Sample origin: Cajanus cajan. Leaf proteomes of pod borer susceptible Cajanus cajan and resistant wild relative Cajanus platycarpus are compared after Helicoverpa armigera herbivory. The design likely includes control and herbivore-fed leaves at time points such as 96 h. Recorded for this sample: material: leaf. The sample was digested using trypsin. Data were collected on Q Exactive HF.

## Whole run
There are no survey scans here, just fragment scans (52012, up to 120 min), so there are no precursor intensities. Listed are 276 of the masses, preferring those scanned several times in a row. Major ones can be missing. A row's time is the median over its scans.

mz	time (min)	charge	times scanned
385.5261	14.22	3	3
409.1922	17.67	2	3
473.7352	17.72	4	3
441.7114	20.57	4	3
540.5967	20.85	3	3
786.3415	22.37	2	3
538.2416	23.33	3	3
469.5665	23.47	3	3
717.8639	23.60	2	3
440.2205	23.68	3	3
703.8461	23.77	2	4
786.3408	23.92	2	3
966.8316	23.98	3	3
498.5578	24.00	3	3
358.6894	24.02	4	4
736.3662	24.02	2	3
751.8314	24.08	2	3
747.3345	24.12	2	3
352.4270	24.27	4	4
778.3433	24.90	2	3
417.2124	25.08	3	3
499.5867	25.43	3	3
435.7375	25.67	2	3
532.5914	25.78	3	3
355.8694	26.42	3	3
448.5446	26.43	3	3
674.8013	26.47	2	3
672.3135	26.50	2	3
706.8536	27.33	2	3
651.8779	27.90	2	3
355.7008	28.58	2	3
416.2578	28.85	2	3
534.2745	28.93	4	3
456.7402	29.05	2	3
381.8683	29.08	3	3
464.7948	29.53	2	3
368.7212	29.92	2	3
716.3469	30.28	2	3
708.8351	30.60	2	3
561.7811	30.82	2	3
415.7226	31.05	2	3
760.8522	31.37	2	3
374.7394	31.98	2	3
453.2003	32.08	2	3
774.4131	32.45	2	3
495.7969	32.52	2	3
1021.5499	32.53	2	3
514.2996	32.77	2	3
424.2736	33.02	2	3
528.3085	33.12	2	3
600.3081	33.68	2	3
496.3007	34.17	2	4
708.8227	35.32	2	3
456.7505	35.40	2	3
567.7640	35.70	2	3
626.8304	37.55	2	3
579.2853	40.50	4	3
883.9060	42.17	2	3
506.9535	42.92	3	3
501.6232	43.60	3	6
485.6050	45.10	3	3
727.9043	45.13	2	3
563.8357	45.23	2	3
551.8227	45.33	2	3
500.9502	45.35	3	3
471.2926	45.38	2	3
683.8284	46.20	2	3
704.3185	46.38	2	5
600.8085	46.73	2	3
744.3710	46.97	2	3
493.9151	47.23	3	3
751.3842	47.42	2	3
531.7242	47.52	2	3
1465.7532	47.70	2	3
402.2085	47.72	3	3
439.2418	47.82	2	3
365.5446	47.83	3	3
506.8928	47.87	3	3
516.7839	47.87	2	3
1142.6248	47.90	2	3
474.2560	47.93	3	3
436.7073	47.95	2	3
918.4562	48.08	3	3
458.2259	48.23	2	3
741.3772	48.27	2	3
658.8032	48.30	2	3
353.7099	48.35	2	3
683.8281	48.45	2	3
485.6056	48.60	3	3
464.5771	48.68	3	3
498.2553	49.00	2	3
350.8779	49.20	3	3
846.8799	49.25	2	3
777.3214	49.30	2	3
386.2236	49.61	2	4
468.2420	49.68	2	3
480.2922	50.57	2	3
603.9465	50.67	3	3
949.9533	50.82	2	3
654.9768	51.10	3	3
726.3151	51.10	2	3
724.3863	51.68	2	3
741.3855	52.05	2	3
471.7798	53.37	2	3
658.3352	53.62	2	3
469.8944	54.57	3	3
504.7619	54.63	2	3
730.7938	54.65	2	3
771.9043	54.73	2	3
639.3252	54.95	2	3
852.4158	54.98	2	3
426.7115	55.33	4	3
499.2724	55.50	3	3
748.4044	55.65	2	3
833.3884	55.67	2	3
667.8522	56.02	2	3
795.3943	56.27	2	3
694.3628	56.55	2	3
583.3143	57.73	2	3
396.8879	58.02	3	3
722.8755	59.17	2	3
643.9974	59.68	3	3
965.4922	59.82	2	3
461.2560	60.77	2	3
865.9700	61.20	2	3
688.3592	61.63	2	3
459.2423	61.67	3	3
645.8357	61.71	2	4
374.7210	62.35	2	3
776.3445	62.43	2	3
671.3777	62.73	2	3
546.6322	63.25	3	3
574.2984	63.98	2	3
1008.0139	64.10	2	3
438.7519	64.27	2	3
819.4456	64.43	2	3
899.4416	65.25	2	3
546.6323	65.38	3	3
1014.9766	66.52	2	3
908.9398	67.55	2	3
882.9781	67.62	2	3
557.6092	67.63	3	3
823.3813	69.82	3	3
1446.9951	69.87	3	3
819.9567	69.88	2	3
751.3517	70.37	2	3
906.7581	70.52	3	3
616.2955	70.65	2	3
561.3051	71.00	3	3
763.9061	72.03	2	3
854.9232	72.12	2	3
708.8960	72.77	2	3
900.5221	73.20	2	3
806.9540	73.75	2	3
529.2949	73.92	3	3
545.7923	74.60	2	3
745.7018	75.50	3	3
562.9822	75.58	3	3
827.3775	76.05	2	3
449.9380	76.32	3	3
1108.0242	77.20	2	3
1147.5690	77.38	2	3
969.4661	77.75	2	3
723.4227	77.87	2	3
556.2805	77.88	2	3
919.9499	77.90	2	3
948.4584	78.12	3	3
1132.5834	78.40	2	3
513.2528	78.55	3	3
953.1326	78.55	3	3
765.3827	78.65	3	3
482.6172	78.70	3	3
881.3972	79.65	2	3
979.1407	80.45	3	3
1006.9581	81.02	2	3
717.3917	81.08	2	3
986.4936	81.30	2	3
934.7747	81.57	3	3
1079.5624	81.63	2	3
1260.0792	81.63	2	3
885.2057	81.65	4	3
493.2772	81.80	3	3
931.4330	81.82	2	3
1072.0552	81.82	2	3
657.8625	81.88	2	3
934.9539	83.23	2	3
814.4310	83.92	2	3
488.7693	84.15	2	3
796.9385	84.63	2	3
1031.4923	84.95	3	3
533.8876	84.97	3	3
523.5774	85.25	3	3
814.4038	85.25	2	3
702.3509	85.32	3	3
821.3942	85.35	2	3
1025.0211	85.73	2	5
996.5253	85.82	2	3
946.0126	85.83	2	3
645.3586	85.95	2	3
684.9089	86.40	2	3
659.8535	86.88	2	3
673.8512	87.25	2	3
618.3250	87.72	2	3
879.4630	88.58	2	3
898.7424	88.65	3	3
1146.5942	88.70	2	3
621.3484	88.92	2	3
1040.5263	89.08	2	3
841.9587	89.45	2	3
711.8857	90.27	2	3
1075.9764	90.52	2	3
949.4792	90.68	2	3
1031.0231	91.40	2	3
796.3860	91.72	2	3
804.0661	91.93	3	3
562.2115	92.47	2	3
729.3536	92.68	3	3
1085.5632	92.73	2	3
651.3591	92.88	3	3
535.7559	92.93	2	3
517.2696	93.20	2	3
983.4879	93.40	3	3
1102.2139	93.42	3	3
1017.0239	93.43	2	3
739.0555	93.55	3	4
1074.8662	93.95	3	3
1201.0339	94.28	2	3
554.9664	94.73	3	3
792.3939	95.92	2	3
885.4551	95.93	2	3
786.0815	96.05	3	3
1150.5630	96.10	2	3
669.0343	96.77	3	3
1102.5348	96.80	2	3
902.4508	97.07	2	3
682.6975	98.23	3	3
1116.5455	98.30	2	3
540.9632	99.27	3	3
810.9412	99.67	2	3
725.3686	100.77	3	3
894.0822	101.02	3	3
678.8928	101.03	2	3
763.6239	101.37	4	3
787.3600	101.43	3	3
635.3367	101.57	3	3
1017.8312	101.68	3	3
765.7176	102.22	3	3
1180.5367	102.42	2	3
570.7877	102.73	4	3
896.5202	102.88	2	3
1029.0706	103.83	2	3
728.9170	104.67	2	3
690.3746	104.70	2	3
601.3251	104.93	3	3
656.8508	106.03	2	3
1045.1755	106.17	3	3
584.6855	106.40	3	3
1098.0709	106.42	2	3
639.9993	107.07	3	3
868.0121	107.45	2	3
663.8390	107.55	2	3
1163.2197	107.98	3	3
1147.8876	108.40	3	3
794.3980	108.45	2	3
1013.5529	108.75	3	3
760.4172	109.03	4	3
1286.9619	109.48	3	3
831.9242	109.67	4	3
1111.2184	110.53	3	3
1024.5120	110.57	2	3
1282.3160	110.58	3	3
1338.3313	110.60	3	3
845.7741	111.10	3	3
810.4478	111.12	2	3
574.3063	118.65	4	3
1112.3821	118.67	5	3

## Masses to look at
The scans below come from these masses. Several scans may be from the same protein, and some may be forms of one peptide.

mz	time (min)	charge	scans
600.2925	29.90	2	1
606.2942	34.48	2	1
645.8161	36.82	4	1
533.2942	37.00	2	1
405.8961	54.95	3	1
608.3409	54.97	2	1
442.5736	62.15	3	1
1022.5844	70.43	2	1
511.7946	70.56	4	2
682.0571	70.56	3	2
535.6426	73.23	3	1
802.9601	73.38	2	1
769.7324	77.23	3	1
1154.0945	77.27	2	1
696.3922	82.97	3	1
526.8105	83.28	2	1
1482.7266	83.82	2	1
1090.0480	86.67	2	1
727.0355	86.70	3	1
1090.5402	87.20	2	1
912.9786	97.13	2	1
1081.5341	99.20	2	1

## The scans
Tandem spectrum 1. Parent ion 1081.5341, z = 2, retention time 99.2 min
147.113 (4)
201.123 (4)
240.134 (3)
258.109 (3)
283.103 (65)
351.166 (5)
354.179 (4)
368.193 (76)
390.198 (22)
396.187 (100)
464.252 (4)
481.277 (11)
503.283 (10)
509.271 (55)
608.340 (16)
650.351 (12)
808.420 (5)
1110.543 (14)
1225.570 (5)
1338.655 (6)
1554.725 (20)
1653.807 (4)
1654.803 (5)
Putative peptide: (pyro)-QGNLLVTDLDSTNGTFINEK
Confidence: 99%
Protein: FHA domain-containing protein At4g14490 family (KK1_034187, A0A151RP70)
Annotated peaks: 147.113: y1; 390.198: y3; 503.283: y4; 650.351: y5; 808.420: y7; 1110.543: y10; 1225.570: y11; 1338.655: y12; 1554.725: y14; 1653.807: y15; 283.103: b3; 396.187: b4; 509.271: b5; 608.340: b6; 368.193: a4; 481.277: a5; 201.123: int(VT); 1654.803: y15 iso1

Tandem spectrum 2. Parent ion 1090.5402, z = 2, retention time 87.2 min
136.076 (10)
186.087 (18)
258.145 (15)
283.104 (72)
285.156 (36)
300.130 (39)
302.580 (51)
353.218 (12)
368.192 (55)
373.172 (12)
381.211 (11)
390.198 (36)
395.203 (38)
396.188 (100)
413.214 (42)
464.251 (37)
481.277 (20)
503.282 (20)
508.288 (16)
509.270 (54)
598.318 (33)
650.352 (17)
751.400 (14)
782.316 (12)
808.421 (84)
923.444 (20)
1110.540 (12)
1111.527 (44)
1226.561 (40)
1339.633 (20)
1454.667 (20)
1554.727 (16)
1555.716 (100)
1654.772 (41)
Compared with scan 1, the neutral mass is about 18.01 Da heavier. Recurring here: that scan's y3, y4, y5 and y7.
Putative peptide: QGNLLVTDLDSTN(deam)GTFINEK
Confidence: 99%
Protein: FHA domain-containing protein At4g14490 family (KK1_034187, A0A151RP70)
Annotated peaks: 390.198: y3; 503.282: y4; 650.352: y5; 751.400: y6; 808.421: y7; 923.444: y8; 1111.527: y10; 1226.561: y11; 1339.633: y12; 1454.667: y13; 1555.716: y14; 1654.772: y15; 186.087: b2; 300.130: b3; 413.214: b4; 258.145: y2-H2O; 373.172: y3-NH3; 283.104: b3-NH3; 395.203: b4-H2O; 396.188: b4-NH3; 508.288: b5-H2O; 509.270: b5-NH3; 285.156: int(GNL)

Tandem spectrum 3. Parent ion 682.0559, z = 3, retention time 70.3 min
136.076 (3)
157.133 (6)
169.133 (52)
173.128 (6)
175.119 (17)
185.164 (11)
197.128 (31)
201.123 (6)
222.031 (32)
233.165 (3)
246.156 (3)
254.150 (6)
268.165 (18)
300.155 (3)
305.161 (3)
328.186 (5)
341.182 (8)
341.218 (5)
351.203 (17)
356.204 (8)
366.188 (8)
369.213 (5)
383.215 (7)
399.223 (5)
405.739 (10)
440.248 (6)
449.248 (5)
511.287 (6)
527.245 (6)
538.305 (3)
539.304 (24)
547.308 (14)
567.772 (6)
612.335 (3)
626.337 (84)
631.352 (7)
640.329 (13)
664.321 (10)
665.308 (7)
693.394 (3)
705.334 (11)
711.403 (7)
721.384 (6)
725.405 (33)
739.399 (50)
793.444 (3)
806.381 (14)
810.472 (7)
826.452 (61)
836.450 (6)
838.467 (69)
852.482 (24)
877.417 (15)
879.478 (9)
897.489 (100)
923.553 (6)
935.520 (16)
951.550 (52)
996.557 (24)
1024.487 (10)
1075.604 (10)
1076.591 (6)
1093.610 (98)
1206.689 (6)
Putative peptide: VPDKADLVIPVATVSGVHAR
Confidence: 99%
Protein: FHA domain-containing protein At4g14490 family (KK1_034187, A0A151RP70)
Annotated peaks: 175.119: y1; 246.156: y2; 383.215: y3; 539.304: y5; 626.337: y6; 725.405: y7; 826.452: y8; 897.489: y9; 449.248: y9++; 996.557: y10; 1093.610: y11; 547.308: y11++; 1206.689: y12; 197.128: b2; 440.248: b4; 511.287: b5; 739.399: b7; 838.467: b8; 951.550: b9; 935.520: b19++; 366.188: y3-NH3; 305.161: y6-NH3++; 879.478: y9-H2O; 1075.604: y11-H2O; 1076.591: y11-NH3; 538.305: y11-H2O++; 721.384: b7-H2O; 169.133: a2; 711.403: a7; 810.472: a8; 923.553: a9; 173.128: int(TV-CO); 201.123: int(TV); 268.165: int(PVA); 300.155: int(ADL); 328.186: int(DLV); 341.182: int(PDK); 369.213: int(PVAT); 399.223: int(ADLV); 527.245: int(PDKAD); 640.329: int(PDKADL)

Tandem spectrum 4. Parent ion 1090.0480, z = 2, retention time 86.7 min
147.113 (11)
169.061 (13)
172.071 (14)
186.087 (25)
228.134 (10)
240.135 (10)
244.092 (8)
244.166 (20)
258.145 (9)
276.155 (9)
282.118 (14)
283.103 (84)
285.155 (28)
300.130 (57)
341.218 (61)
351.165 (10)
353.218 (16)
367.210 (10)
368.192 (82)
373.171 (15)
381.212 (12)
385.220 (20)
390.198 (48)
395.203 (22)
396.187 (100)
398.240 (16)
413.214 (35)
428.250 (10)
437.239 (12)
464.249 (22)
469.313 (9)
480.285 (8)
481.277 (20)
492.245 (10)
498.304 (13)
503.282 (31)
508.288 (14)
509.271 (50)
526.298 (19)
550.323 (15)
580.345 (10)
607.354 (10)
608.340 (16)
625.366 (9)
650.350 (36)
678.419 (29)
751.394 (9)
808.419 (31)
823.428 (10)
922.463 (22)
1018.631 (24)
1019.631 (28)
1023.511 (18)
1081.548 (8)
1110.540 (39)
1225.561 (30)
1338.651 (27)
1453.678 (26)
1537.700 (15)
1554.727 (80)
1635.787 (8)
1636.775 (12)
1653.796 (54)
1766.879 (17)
Compared with scan 2, the neutral mass is about 0.98 Da lighter. The peaks in common include scan 2's b2, b3, b4, y3, y4, y5, y6 and y7. Moved by the same mass: that scan's y8 to 922.463, y10 to 1110.540, y11 to 1225.561, y12 to 1338.651, y13 to 1453.678.
Putative peptide: QGNLLVTDLDSTNGTFINEK
Confidence: 99%
Protein: FHA domain-containing protein At4g14490 family (KK1_034187, A0A151RP70)
Annotated peaks: 147.113: y1; 276.155: y2; 390.198: y3; 503.282: y4; 650.350: y5; 751.394: y6; 808.419: y7; 922.463: y8; 1023.511: y9; 1110.540: y10; 1225.561: y11; 1338.651: y12; 1453.678: y13; 1554.727: y14; 1653.796: y15; 1766.879: y16; 186.087: b2; 300.130: b3; 413.214: b4; 526.298: b5; 625.366: b6; 258.145: y2-H2O; 373.171: y3-NH3; 1537.700: y14-NH3; 1635.787: y15-H2O; 1636.775: y15-NH3; 169.061: b2-NH3; 282.118: b3-H2O; 283.103: b3-NH3; 395.203: b4-H2O; 396.187: b4-NH3; 508.288: b5-H2O; 509.271: b5-NH3; 607.354: b6-H2O; 608.340: b6-NH3; 823.428: b8-H2O; 385.220: a4; 498.304: a5; 172.071: int(GN); 228.134: int(NL); 244.092: int(NE); 285.155: int(GNL); 398.240: int(GNLL)
Likely interfering peptide: ALKDGIAVEKPIYNHVTGLLDPPELIKPPK (3+), giving 244.166: y2; 341.218: y3; 428.250: b4; 469.313: y4; 1018.631: y9

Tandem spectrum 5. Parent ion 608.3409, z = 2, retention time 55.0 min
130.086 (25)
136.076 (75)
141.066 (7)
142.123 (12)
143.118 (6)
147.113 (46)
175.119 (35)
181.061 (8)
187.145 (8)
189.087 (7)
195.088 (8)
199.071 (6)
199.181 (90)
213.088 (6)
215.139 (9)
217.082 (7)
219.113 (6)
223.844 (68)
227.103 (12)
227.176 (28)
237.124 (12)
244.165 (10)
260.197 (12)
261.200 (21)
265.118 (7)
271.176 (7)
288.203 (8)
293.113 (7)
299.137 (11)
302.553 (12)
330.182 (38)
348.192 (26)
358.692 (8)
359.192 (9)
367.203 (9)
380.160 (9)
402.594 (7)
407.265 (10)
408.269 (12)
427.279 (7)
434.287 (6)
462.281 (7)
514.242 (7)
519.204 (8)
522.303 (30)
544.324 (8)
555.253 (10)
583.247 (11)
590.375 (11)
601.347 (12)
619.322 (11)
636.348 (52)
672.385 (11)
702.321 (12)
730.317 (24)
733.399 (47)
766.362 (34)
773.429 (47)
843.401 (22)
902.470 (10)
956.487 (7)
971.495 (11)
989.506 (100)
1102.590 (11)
Putative peptide: ILSETAGHFLK
Confidence: 99%
Protein: Proteasome activator complex subunit 4 (KK1_020470, A0A151UAA0)
Annotated peaks: 147.113: y1; 260.197: y2; 407.265: y3; 544.324: y4; 601.347: y5; 672.385: y6; 773.429: y7; 902.470: y8; 989.506: y9; 1102.590: y10; 227.176: b2; 956.487: b9; 130.086: y1-NH3; 971.495: y9-H2O; 199.181: a2

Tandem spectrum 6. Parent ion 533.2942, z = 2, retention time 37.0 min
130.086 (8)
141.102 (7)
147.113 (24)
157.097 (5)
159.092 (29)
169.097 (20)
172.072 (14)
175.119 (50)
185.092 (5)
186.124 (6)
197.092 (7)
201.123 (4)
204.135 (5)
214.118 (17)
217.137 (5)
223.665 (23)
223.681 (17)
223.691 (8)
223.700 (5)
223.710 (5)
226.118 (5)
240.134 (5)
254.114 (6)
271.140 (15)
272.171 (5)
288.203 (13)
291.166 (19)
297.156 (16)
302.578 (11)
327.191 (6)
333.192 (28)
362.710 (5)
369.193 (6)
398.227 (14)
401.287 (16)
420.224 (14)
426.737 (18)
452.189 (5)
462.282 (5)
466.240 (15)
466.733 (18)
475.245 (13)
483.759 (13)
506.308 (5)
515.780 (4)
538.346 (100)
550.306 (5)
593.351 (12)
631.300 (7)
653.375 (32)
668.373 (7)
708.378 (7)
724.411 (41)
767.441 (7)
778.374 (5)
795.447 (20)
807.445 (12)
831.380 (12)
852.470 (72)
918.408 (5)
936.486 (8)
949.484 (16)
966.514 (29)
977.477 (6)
Putative peptide: VNGAADHLLR
Confidence: 99%
Protein: Proteasome activator complex subunit 4 (KK1_020470, A0A151UAA0)
Annotated peaks: 175.119: y1; 288.203: y2; 401.287: y3; 538.346: y4; 653.375: y5; 327.191: y5++; 724.411: y6; 362.710: y6++; 795.447: y7; 398.227: y7++; 852.470: y8; 426.737: y8++; 966.514: y9; 483.759: y9++; 214.118: b2; 271.140: b3; 949.484: y9-NH3; 475.245: y9-NH3++; 197.092: b2-NH3; 254.114: b3-NH3; 186.124: a2; 172.072: int(NG)

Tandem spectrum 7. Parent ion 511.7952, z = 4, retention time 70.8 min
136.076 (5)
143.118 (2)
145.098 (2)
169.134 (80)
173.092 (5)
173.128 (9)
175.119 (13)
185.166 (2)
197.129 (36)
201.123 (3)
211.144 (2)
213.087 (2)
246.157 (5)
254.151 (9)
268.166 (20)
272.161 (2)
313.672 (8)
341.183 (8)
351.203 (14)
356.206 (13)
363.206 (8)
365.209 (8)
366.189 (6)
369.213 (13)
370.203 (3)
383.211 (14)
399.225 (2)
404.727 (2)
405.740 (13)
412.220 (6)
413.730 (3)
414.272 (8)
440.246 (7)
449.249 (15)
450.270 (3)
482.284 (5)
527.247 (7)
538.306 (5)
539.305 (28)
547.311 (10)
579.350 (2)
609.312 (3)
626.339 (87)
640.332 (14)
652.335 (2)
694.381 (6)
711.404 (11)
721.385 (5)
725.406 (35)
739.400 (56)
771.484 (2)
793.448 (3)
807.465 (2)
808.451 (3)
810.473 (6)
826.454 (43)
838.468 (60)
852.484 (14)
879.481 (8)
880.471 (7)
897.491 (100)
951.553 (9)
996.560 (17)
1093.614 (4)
Same neutral mass as scan 3, in a different charge state. Recurring here: scan 3's y6, y7, y8, y9, y9++, y10, y11 and y11++.
Putative peptide: VPDKADLVIPVATVSGVHAR
Confidence: 99%
Protein: FHA domain-containing protein At4g14490 family (KK1_034187, A0A151RP70)
Annotated peaks: 175.119: y1; 246.157: y2; 383.211: y3; 482.284: y4; 539.305: y5; 626.339: y6; 313.672: y6++; 725.406: y7; 363.206: y7++; 826.454: y8; 413.730: y8++; 897.491: y9; 449.249: y9++; 996.560: y10; 1093.614: y11; 547.311: y11++; 365.209: y11+++; 197.129: b2; 440.246: b4; 739.400: b7; 370.203: b7++; 838.468: b8; 951.553: b9; 366.189: y3-NH3; 609.312: y6-NH3; 808.451: y8-H2O; 404.727: y8-H2O++; 879.481: y9-H2O; 880.471: y9-NH3; 538.306: y11-H2O++; 721.385: b7-H2O; 169.134: a2; 711.404: a7; 810.473: a8; 145.098: int(AT-CO); 173.092: int(AT); 173.128: int(TV-CO); 201.123: int(TV); 211.144: int(IP); 213.087: int(PD); 254.151: int(VAT-H2O); 268.166: int(PVA); 272.161: int(VAT); 341.183: int(PDK); 369.213: int(PVAT); 399.225: int(ADLV); 412.220: int(PDKA); 527.247: int(PDKAD); 640.332: int(PDKADL)

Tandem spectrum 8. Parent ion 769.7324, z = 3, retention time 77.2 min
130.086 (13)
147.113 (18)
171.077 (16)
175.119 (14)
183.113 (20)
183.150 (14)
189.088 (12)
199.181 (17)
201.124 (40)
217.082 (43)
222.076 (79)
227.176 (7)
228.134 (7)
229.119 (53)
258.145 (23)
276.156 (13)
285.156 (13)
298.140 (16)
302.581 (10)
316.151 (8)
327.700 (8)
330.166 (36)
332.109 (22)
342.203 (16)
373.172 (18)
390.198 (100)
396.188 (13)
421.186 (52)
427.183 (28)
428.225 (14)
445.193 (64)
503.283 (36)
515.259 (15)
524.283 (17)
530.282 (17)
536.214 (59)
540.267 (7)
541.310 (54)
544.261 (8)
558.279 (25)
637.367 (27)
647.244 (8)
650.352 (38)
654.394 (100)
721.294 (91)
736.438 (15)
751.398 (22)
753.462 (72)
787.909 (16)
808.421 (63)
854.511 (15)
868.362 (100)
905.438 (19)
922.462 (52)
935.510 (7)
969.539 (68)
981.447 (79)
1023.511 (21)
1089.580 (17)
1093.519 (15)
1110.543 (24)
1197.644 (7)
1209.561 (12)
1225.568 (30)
Relative to scan 4, the neutral mass is about 128.09 Da heavier. Recurring here: that scan's y4, y5, y6, y7, y8, y9, y10 and y11. Moved by the same mass: scan 4's b3 to 428.225 (b4 here), b4 to 541.310 (b5 here), b5 to 654.394 (b6 here), b6 to 753.462 (b7 here).
Putative peptide: KQGNLLVTDLDSTNGTFINEK
Confidence: 99%
Protein: FHA domain-containing protein At4g14490 family (KK1_034187, A0A151RP70)
Annotated peaks: 147.113: y1; 276.156: y2; 390.198: y3; 503.283: y4; 650.352: y5; 751.398: y6; 808.421: y7; 922.462: y8; 1023.511: y9; 1110.543: y10; 1225.568: y11; 428.225: b4; 541.310: b5; 654.394: b6; 327.700: b6++; 753.462: b7; 854.511: b8; 969.539: b9; 1197.644: b11; 130.086: y1-NH3; 258.145: y2-H2O; 373.172: y3-NH3; 905.438: y8-NH3; 1093.519: y10-NH3; 524.283: b5-NH3; 637.367: b6-NH3; 736.438: b7-NH3; 171.077: int(ST-H2O); 183.113: int(VT-H2O); 189.088: int(ST); 199.181: int(LL-CO); 201.124: int(VT); 217.082: int(TD); 227.176: int(LL); 228.134: int(NL); 229.119: int(DL); 285.156: int(GNL); 298.140: int(VTD-H2O); 316.151: int(VTD); 330.166: int(TDL); 445.193: int(TDLD)

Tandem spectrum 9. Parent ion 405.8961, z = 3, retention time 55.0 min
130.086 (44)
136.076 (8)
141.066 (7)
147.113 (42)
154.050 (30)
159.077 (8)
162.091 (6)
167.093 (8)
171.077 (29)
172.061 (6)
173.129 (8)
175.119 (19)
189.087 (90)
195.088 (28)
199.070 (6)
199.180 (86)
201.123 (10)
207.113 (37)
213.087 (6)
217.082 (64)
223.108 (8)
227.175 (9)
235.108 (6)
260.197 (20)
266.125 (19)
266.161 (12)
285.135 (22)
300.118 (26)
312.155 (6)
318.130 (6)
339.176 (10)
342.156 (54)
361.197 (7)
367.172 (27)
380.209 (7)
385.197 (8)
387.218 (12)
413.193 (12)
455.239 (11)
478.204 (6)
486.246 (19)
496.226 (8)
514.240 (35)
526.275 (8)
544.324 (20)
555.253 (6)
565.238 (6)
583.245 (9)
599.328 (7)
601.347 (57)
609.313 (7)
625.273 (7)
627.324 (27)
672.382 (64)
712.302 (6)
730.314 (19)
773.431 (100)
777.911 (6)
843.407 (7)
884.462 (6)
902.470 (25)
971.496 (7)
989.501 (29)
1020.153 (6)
Same neutral mass as scan 5, at another charge and at about the same time. Recurring here: scan 5's y1, y2, y4, y5, y6, y7, y8 and y9.
Putative peptide: ILSETAGHFLK
Confidence: 99%
Protein: Proteasome activator complex subunit 4 (KK1_020470, A0A151UAA0)
Annotated peaks: 147.113: y1; 260.197: y2; 544.324: y4; 601.347: y5; 672.382: y6; 773.431: y7; 387.218: y7++; 902.470: y8; 989.501: y9; 227.175: b2; 130.086: y1-NH3; 884.462: y8-H2O; 971.496: y9-H2O; 486.246: y9-H2O++; 199.180: a2; 167.093: int(GH-CO); 173.129: int(LS-CO); 189.087: int(SE-CO); 195.088: int(GH); 199.070: int(SE-H2O); 201.123: int(LS); 217.082: int(SE); 266.125: int(AGH); 285.135: int(HF); 300.118: int(SET-H2O); 318.130: int(SET); 342.156: int(GHF); 367.172: int(TAGH); 413.193: int(AGHF); 455.239: int(GHFL)

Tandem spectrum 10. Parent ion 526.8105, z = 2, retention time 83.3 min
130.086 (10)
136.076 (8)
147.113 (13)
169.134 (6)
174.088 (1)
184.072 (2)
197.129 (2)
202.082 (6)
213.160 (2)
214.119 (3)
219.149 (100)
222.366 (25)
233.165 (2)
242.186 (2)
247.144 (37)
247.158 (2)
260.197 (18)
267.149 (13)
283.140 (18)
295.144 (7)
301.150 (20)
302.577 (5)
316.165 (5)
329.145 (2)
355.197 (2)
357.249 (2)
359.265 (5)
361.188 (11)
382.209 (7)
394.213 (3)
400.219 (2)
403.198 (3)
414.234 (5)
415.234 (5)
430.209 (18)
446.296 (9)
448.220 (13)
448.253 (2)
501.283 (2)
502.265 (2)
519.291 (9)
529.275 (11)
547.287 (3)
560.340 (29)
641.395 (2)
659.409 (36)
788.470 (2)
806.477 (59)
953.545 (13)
Putative peptide: VFFVNSVLK
Confidence: 99%
Protein: Proteasome activator complex subunit 4 (KK1_020470, A0A151UAA0)
Annotated peaks: 147.113: y1; 260.197: y2; 359.265: y3; 446.296: y4; 560.340: y5; 659.409: y6; 806.477: y7; 953.545: y8; 247.144: b2; 394.213: b3; 130.086: y1-NH3; 242.186: y2-H2O; 641.395: y6-H2O; 788.470: y7-H2O; 219.149: a2; 174.088: int(NS-CO); 184.072: int(NS-H2O); 202.082: int(NS); 213.160: int(VL); 214.119: int(VN); 267.149: int(FF-CO); 283.140: int(VNS-H2O); 295.144: int(FF); 301.150: int(VNS); 361.188: int(FVN); 400.219: int(VNSV); 414.234: int(NSVL); 448.220: int(FVNS)

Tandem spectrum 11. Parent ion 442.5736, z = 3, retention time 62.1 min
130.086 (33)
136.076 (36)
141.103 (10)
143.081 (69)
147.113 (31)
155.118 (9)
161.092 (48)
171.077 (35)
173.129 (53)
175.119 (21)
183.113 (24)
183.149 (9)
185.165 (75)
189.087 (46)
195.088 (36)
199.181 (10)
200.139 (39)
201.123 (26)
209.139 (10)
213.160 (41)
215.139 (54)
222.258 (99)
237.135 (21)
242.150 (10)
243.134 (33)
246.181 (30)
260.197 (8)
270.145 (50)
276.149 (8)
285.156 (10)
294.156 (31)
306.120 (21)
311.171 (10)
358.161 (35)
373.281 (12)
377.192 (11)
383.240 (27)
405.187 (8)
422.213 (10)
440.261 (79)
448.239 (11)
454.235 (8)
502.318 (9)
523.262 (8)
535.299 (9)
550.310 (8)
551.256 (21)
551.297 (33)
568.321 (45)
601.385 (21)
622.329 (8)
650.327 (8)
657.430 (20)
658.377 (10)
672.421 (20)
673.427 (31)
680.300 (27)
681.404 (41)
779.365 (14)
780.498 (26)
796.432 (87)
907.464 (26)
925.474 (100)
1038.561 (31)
Putative peptide: STVLEDLQGHVK
Confidence: 99%
Protein: Proteasome activator complex subunit 4 (KK1_020470, A0A151UAA0)
Annotated peaks: 147.113: y1; 246.181: y2; 383.240: y3; 440.261: y4; 568.321: y5; 681.404: y6; 796.432: y7; 925.474: y8; 1038.561: y9; 189.087: b2; 130.086: y1-NH3; 551.297: y5-NH3; 276.149: y5-NH3++; 907.464: y8-H2O; 454.235: y8-H2O++; 171.077: b2-H2O; 270.145: b3-H2O; 161.092: a2; 173.129: int(TV-CO); 183.113: int(TV-H2O); 185.165: int(VL-CO); 195.088: int(GH); 201.123: int(TV); 209.139: int(HV-CO); 213.160: int(VL); 215.139: int(LE-CO); 237.135: int(HV); 242.150: int(LQ); 243.134: int(LE); 294.156: int(GHV); 358.161: int(LED); 422.213: int(QGHV)

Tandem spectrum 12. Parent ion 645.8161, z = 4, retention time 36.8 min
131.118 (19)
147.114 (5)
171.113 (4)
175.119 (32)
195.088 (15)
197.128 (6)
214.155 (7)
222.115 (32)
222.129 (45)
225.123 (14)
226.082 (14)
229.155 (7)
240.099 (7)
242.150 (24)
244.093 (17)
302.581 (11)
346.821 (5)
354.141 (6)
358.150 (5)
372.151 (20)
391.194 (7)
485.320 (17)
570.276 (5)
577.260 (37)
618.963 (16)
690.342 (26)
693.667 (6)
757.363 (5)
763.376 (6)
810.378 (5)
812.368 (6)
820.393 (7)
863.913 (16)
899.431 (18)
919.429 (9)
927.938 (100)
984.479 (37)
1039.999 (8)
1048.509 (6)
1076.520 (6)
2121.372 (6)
Putative peptide: LQNEQLGASNSRPTEQHLGESER
Confidence: 99%
Protein: Proteasome activator complex subunit 4 (KK1_020470, A0A151UAA0)
Annotated peaks: 175.119: y1; 391.194: y3; 577.260: y5; 690.342: y6; 763.376: y13++; 820.393: y14++; 863.913: y15++; 899.431: y16++; 927.938: y17++; 618.963: y17+++; 984.479: y18++; 1048.509: y19++; 242.150: b2; 810.378: y7-NH3; 919.429: y17-NH3++; 1039.999: y19-NH3++; 225.123: b2-NH3; 214.155: a2; 171.113: int(LG); 226.082: int(NE-H2O); 244.093: int(NE); 354.141: int(QNE-H2O); 372.151: int(QNE)

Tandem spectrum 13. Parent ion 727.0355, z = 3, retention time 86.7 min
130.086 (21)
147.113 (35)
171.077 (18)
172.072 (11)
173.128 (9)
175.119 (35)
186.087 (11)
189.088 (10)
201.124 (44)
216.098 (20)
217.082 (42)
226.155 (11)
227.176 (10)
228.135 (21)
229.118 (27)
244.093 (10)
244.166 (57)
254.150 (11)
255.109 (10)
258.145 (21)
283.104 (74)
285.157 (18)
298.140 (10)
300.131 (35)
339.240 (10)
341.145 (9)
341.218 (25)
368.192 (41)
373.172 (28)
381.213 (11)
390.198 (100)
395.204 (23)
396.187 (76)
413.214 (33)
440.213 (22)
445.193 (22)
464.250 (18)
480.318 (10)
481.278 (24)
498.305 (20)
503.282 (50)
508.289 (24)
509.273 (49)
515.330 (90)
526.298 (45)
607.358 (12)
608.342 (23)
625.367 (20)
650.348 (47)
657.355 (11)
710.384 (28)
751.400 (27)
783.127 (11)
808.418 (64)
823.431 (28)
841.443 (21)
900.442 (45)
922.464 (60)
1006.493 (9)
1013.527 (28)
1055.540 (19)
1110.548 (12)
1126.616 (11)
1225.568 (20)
The same neutral mass as scan 4, at another charge and at about the same time. The peaks in common include scan 4's y3, y4, y5, y6, y7, y8, y10 and y11.
Putative peptide: QGNLLVTDLDSTNGTFINEK
Confidence: 99%
Protein: FHA domain-containing protein At4g14490 family (KK1_034187, A0A151RP70)
Annotated peaks: 147.113: y1; 390.198: y3; 503.282: y4; 650.348: y5; 751.400: y6; 808.418: y7; 922.464: y8; 1110.548: y10; 1225.568: y11; 186.087: b2; 300.131: b3; 413.214: b4; 526.298: b5; 625.367: b6; 841.443: b8; 130.086: y1-NH3; 258.145: y2-H2O; 373.172: y3-NH3; 1006.493: y9-NH3; 283.104: b3-NH3; 395.204: b4-H2O; 396.187: b4-NH3; 508.289: b5-H2O; 509.273: b5-NH3; 607.358: b6-H2O; 608.342: b6-NH3; 823.431: b8-H2O; 498.305: a5; 171.077: int(ST-H2O); 172.072: int(GN); 173.128: int(VT-CO); 189.088: int(ST); 201.124: int(VT); 216.098: int(TN); 217.082: int(TD); 227.176: int(LL); 228.135: int(NL); 229.118: int(DL); 244.093: int(NE); 285.157: int(GNL); 341.218: int(NLL); 445.193: int(TDLD)
Likely interfering peptide: GPVLLSDSSQALLNEENGLPK (3+), giving 244.166: y2; 254.150: b3; 480.318: b5; 657.355: y6; 900.442: y8; 1013.527: y9; 1055.540: b11; 1126.616: y10

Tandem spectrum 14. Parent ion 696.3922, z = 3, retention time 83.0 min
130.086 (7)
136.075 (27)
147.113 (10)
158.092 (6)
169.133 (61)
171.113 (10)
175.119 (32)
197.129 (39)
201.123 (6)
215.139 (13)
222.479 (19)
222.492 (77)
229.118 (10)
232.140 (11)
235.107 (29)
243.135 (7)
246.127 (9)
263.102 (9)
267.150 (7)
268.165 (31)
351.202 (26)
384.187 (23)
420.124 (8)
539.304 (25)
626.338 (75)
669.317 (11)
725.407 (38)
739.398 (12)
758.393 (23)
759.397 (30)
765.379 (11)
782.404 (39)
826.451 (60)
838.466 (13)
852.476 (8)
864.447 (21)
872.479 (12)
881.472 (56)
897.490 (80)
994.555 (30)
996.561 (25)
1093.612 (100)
Putative peptide: (carb)-VPDKADLVIPVATVSGVHAR
Confidence: 35%
Protein: FHA domain-containing protein At4g14490 family (KK1_034187, A0A151RP70), if the peptide is right
Annotated peaks: 175.119: y1; 539.304: y5; 626.338: y6; 725.407: y7; 826.451: y8; 897.490: y9; 996.561: y10; 1093.612: y11; 669.317: b6; 782.404: b7; 881.472: b8; 994.555: b9; 158.092: y1-NH3; 765.379: b7-NH3; 864.447: b8-NH3; 169.133: int(PV-CO); 171.113: int(VA); 197.129: int(PV); 201.123: int(TV); 229.118: int(DL); 268.165: int(PVA)

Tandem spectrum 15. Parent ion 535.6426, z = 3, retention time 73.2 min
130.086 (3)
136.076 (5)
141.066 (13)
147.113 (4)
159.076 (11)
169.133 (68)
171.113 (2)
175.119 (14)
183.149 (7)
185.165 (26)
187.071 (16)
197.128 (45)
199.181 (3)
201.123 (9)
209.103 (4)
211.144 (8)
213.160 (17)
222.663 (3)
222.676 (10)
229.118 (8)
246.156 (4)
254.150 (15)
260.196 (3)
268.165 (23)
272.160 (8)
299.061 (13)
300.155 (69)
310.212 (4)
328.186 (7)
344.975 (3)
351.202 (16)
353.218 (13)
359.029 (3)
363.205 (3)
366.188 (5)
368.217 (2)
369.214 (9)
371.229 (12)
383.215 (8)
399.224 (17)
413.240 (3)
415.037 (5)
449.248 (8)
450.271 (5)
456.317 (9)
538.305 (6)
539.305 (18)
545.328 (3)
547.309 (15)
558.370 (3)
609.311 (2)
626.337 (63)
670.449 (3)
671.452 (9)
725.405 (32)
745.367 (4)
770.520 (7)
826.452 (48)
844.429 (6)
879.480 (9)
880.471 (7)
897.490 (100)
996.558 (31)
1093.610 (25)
Relative to scan 3, the neutral mass is about 439.24 Da lighter. Recurring here: that scan's y6, y7, y8, y9, y9++, y10, y11 and y11++. Shifted by that mass: scan 3's b7 to 300.155 (b3 here), b8 to 399.224 (b4 here).
Putative peptide: ADLVIPVATVSGVHAR
Confidence: 99%
Protein: FHA domain-containing protein At4g14490 family (KK1_034187, A0A151RP70)
Annotated peaks: 175.119: y1; 246.156: y2; 383.215: y3; 539.305: y5; 626.337: y6; 725.405: y7; 363.205: y7++; 826.452: y8; 897.490: y9; 449.248: y9++; 996.558: y10; 1093.610: y11; 547.309: y11++; 187.071: b2; 300.155: b3; 399.224: b4; 366.188: y3-NH3; 609.311: y6-NH3; 879.480: y9-H2O; 880.471: y9-NH3; 538.305: y11-H2O++; 159.076: a2; 272.160: a3; 371.229: a4; 169.133: int(PV-CO); 171.113: int(VA); 183.149: int(IP-CO); 185.165: int(LV-CO); 197.128: int(PV); 201.123: int(TV); 209.103: int(HA); 211.144: int(IP); 213.160: int(LV); 229.118: int(DL); 268.165: int(PVA); 310.212: int(VIP); 328.186: int(DLV); 369.214: int(PVAT)

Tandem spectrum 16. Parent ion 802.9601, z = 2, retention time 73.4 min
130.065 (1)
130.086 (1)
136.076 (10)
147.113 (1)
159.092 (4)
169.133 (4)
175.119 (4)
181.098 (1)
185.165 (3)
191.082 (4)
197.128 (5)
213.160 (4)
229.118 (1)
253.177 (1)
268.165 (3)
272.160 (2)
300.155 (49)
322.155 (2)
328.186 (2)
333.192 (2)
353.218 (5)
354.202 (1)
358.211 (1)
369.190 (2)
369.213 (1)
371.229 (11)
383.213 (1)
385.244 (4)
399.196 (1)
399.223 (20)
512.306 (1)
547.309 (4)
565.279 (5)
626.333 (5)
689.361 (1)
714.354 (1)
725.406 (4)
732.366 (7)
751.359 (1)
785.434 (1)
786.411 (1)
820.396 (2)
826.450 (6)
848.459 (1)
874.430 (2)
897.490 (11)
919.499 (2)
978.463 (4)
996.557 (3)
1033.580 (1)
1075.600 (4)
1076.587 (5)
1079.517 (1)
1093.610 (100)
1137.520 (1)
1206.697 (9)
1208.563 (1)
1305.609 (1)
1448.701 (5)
The same neutral mass as scan 15, in a different charge state and at about the same time. Shared peaks include scan 15's y3, y6, y7, y8, y9, y10, y11 and y11++.
Putative peptide: ADLVIPVATVSGVHAR
Confidence: 99%
Protein: FHA domain-containing protein At4g14490 family (KK1_034187, A0A151RP70)
Annotated peaks: 175.119: y1; 383.213: y3; 626.333: y6; 725.406: y7; 826.450: y8; 897.490: y9; 996.557: y10; 1093.610: y11; 547.309: y11++; 1206.697: y12; 300.155: b3; 399.223: b4; 512.306: b5; 1075.600: y11-H2O; 1076.587: y11-NH3; 272.160: a3; 371.229: a4; 169.133: int(PV-CO); 185.165: int(LV-CO); 197.128: int(PV); 213.160: int(LV); 229.118: int(DL); 268.165: int(PVA); 328.186: int(DLV); 369.213: int(PVAT)

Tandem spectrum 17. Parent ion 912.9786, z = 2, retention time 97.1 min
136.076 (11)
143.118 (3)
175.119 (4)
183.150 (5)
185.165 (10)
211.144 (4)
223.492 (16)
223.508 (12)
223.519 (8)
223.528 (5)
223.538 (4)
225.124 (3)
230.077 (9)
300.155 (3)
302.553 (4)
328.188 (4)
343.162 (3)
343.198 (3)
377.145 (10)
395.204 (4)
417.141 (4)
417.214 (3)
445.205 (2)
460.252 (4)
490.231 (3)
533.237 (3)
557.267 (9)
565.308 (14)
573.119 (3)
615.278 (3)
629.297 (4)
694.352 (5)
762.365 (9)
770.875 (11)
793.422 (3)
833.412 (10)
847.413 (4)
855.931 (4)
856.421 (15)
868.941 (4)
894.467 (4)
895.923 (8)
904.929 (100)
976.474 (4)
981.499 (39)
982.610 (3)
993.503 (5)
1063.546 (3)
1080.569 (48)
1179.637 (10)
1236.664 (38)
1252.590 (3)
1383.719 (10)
Putative peptide: VLDNFGVVSTVEGIYGR
Confidence: 99%
Protein: Glycine-rich domain-containing protein 1 (KK1_012673, A0A151TH67)
Annotated peaks: 175.119: y1; 395.204: y3; 565.308: y5; 694.352: y6; 793.422: y7; 894.467: y8; 981.499: y9; 1080.569: y10; 1179.637: y11; 1236.664: y12; 1383.719: y13; 328.188: b3; 1063.546: y10-NH3; 629.297: b6-NH3; 185.165: a2; 230.077: int(DN); 300.155: int(EGI); 343.162: int(LDN); 343.198: int(GVVS); 377.145: int(DNF); 490.231: int(LDNF); 136.076: imm Y

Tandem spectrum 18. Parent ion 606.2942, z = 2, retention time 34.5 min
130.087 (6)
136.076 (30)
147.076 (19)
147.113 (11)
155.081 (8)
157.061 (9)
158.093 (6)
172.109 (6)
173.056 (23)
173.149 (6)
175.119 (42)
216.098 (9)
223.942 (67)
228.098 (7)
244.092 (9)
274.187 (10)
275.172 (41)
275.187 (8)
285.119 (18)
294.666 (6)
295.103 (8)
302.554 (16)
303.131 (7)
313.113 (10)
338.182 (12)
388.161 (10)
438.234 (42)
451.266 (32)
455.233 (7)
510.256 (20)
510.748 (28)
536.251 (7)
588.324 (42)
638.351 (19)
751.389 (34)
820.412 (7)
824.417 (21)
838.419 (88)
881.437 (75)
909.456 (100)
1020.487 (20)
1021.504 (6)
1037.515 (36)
Putative peptide: SSQASYHLYR
Confidence: 99%
Protein: Proteasome activator complex subunit 4 (KK1_020470, A0A151UAA0)
Annotated peaks: 175.119: y1; 338.182: y2; 451.266: y3; 588.324: y4; 751.389: y5; 838.419: y6; 909.456: y7; 455.233: y7++; 1037.515: y8; 303.131: b3; 158.093: y1-NH3; 820.412: y6-H2O; 1020.487: y8-NH3; 510.256: y8-H2O++; 510.748: y8-NH3++; 157.061: b2-H2O; 285.119: b3-H2O; 147.076: a2; 216.098: int(SQ); 388.161: int(SYH); 136.076: imm Y

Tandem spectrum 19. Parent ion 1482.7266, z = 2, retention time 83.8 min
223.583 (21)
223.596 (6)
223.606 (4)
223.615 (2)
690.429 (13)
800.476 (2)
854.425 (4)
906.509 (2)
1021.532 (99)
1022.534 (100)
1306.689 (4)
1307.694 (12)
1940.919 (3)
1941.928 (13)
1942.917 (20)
Putative peptide: unassigned

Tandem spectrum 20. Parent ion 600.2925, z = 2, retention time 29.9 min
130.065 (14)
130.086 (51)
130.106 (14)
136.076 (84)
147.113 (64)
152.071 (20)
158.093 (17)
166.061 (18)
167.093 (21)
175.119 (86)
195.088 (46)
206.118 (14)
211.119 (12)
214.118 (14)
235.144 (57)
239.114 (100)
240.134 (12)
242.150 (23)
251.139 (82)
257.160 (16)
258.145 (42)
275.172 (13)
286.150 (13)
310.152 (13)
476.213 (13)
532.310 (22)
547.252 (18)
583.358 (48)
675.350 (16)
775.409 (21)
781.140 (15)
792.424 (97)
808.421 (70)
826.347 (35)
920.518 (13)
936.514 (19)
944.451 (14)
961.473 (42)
Putative peptide: THADTWNVQK
Confidence: 95%
Protein: Proteasome activator complex subunit 4 (KK1_020470, A0A151UAA0)
Annotated peaks: 147.113: y1; 275.172: y2; 775.409: y6; 961.473: y8; 239.114: b2; 310.152: b3; 826.347: b7; 130.086: y1-NH3; 257.160: y2-H2O; 258.145: y2-NH3; 944.451: y8-NH3; 211.119: a2

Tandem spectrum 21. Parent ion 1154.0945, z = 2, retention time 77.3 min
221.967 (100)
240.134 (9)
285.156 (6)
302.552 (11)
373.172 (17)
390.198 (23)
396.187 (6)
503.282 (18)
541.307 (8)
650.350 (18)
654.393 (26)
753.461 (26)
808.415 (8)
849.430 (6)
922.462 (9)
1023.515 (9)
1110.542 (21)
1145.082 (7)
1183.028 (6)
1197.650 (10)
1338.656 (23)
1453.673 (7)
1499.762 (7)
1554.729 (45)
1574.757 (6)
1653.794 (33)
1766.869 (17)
Same neutral mass as scan 8, in a different charge state and at about the same time. Recurring here: scan 8's b11, y3, y4, y5, y7, y8, y9 and y10.
Putative peptide: KQGNLLVTDLDSTNGTFINEK
Confidence: 99%
Protein: FHA domain-containing protein At4g14490 family (KK1_034187, A0A151RP70)
Annotated peaks: 390.198: y3; 503.282: y4; 650.350: y5; 808.415: y7; 922.462: y8; 1023.515: y9; 1110.542: y10; 1338.656: y12; 1453.673: y13; 1554.729: y14; 1653.794: y15; 1766.869: y16; 541.307: b5; 654.393: b6; 753.461: b7; 1197.650: b11; 1499.762: b14; 373.172: y3-NH3; 240.134: b2-NH3; 1145.082: precursor-H2O++; 285.156: int(GNL)

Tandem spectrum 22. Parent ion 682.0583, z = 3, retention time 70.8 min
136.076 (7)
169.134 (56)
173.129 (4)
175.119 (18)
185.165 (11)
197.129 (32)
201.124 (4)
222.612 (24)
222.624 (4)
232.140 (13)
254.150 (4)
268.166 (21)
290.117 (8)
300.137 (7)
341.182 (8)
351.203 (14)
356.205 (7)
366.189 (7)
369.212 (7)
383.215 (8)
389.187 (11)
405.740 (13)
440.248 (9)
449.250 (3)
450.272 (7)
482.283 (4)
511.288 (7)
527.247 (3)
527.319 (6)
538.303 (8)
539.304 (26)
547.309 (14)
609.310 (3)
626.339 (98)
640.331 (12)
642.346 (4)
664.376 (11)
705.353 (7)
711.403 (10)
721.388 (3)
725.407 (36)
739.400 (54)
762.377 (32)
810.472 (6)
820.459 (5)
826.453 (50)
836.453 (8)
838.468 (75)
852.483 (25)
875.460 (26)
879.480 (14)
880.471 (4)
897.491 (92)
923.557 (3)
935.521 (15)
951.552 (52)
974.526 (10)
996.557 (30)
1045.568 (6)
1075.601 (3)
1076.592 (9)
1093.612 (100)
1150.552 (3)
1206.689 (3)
The same neutral mass as scan 7, in a different charge state and at about the same time. The peaks in common include that scan's y6, y7, y8, y9, y9++, y10, y11 and y11++.
Putative peptide: VPDKADLVIPVATVSGVHAR
Confidence: 99%
Protein: FHA domain-containing protein At4g14490 family (KK1_034187, A0A151RP70)
Annotated peaks: 175.119: y1; 383.215: y3; 482.283: y4; 539.304: y5; 626.339: y6; 725.407: y7; 826.453: y8; 897.491: y9; 449.250: y9++; 996.557: y10; 1093.612: y11; 547.309: y11++; 1206.689: y12; 197.129: b2; 440.248: b4; 511.288: b5; 739.400: b7; 838.468: b8; 951.552: b9; 935.521: b19++; 366.189: y3-NH3; 609.310: y6-NH3; 879.480: y9-H2O; 880.471: y9-NH3; 1075.601: y11-H2O; 1076.592: y11-NH3; 538.303: y11-H2O++; 721.388: b7-H2O; 820.459: b8-H2O; 169.134: a2; 711.403: a7; 810.472: a8; 923.557: a9; 173.129: int(TV-CO); 201.124: int(TV); 268.166: int(PVA); 341.182: int(PDK); 369.212: int(PVAT); 527.247: int(PDKAD); 640.331: int(PDKADL)
Likely interfering peptide: VSMAVIGTISGDGR (2+), giving 232.140: y2; 389.187: b4; 705.353: y7; 762.377: y8; 875.460: y9; 974.526: y10; 1045.568: y11

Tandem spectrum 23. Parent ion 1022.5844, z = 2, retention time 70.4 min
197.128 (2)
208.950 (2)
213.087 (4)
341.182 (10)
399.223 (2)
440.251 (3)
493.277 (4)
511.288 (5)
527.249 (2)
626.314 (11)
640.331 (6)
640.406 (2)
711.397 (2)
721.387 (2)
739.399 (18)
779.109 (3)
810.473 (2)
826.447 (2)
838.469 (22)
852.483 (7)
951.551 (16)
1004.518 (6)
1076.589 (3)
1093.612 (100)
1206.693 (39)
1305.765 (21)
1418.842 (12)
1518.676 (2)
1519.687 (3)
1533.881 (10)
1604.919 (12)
The same neutral mass as scan 22, in a different charge state and at about the same time. The peaks in common include scan 22's b4, b5, b7, b8, b9, y8, y11 and y12.
Putative peptide: VPDKADLVIPVATVSGVHAR
Confidence: 90%
Protein: FHA domain-containing protein At4g14490 family (KK1_034187, A0A151RP70)
Annotated peaks: 826.447: y8; 1093.612: y11; 1206.693: y12; 1305.765: y13; 1533.881: y15; 1604.919: y16; 197.128: b2; 440.251: b4; 511.288: b5; 626.314: b6; 739.399: b7; 838.469: b8; 951.551: b9; 1076.589: y11-NH3; 493.277: b5-H2O; 721.387: b7-H2O; 810.473: a8; 213.087: int(PD); 341.182: int(PDK); 399.223: int(ADLV); 527.249: int(PDKAD); 640.331: int(PDKADL)

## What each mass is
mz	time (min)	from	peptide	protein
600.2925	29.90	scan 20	THADTWNVQK	Proteasome activator complex subunit 4 (A0A151UAA0)
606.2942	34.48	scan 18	SSQASYHLYR	Proteasome activator complex subunit 4 (A0A151UAA0)
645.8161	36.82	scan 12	LQNEQLGASNSRPTEQHLGESER	Proteasome activator complex subunit 4 (A0A151UAA0)
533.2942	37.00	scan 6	VNGAADHLLR	Proteasome activator complex subunit 4 (A0A151UAA0)
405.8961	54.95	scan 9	ILSETAGHFLK	Proteasome activator complex subunit 4 (A0A151UAA0)
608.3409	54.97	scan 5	ILSETAGHFLK	Proteasome activator complex subunit 4 (A0A151UAA0)
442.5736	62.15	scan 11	STVLEDLQGHVK	Proteasome activator complex subunit 4 (A0A151UAA0)
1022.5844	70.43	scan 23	VPDKADLVIPVATVSGVHAR	FHA domain-containing protein At4g14490 family (A0A151RP70)
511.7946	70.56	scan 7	VPDKADLVIPVATVSGVHAR	FHA domain-containing protein At4g14490 family (A0A151RP70)
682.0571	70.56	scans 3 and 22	VPDKADLVIPVATVSGVHAR	FHA domain-containing protein At4g14490 family (A0A151RP70)
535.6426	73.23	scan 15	ADLVIPVATVSGVHAR	FHA domain-containing protein At4g14490 family (A0A151RP70)
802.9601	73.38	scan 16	ADLVIPVATVSGVHAR	FHA domain-containing protein At4g14490 family (A0A151RP70)
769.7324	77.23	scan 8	KQGNLLVTDLDSTNGTFINEK	FHA domain-containing protein At4g14490 family (A0A151RP70)
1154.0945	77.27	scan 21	KQGNLLVTDLDSTNGTFINEK	FHA domain-containing protein At4g14490 family (A0A151RP70)
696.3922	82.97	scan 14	(carb)-VPDKADLVIPVATVSGVHAR (only a guess)	FHA domain-containing protein At4g14490 family (A0A151RP70), if the peptide is right
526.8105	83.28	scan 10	VFFVNSVLK	Proteasome activator complex subunit 4 (A0A151UAA0)
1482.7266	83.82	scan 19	no label	-
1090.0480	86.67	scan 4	QGNLLVTDLDSTNGTFINEK	FHA domain-containing protein At4g14490 family (A0A151RP70)
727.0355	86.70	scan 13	QGNLLVTDLDSTNGTFINEK	FHA domain-containing protein At4g14490 family (A0A151RP70)
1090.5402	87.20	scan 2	QGNLLVTDLDSTN(deam)GTFINEK	FHA domain-containing protein At4g14490 family (A0A151RP70)
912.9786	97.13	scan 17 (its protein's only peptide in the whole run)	VLDNFGVVSTVEGIYGR	Glycine-rich domain-containing protein 1 (A0A151TH67) (rests on one peptide)
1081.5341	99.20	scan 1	(pyro)-QGNLLVTDLDSTNGTFINEK	FHA domain-containing protein At4g14490 family (A0A151RP70)

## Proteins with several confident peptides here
- Scans 1, 2, 3, 4, 7, 8, 13, 15, 16, 21, 22 and 23: 4 peptides of FHA domain-containing protein At4g14490 family (KK1_034187, A0A151RP70). These scans cover residues 17-36 and 40-60 of its 87 residues. Scan 14 may belong here too.
- Scans 5, 6, 9, 10, 11, 12, 18 and 20: 7 peptides of Proteasome activator complex subunit 4 (KK1_020470, A0A151UAA0). These scans cover residues 309-340, 687-696, 934-943, 1114-1124, 1158-1169 and 1675-1684 of its 1706 residues.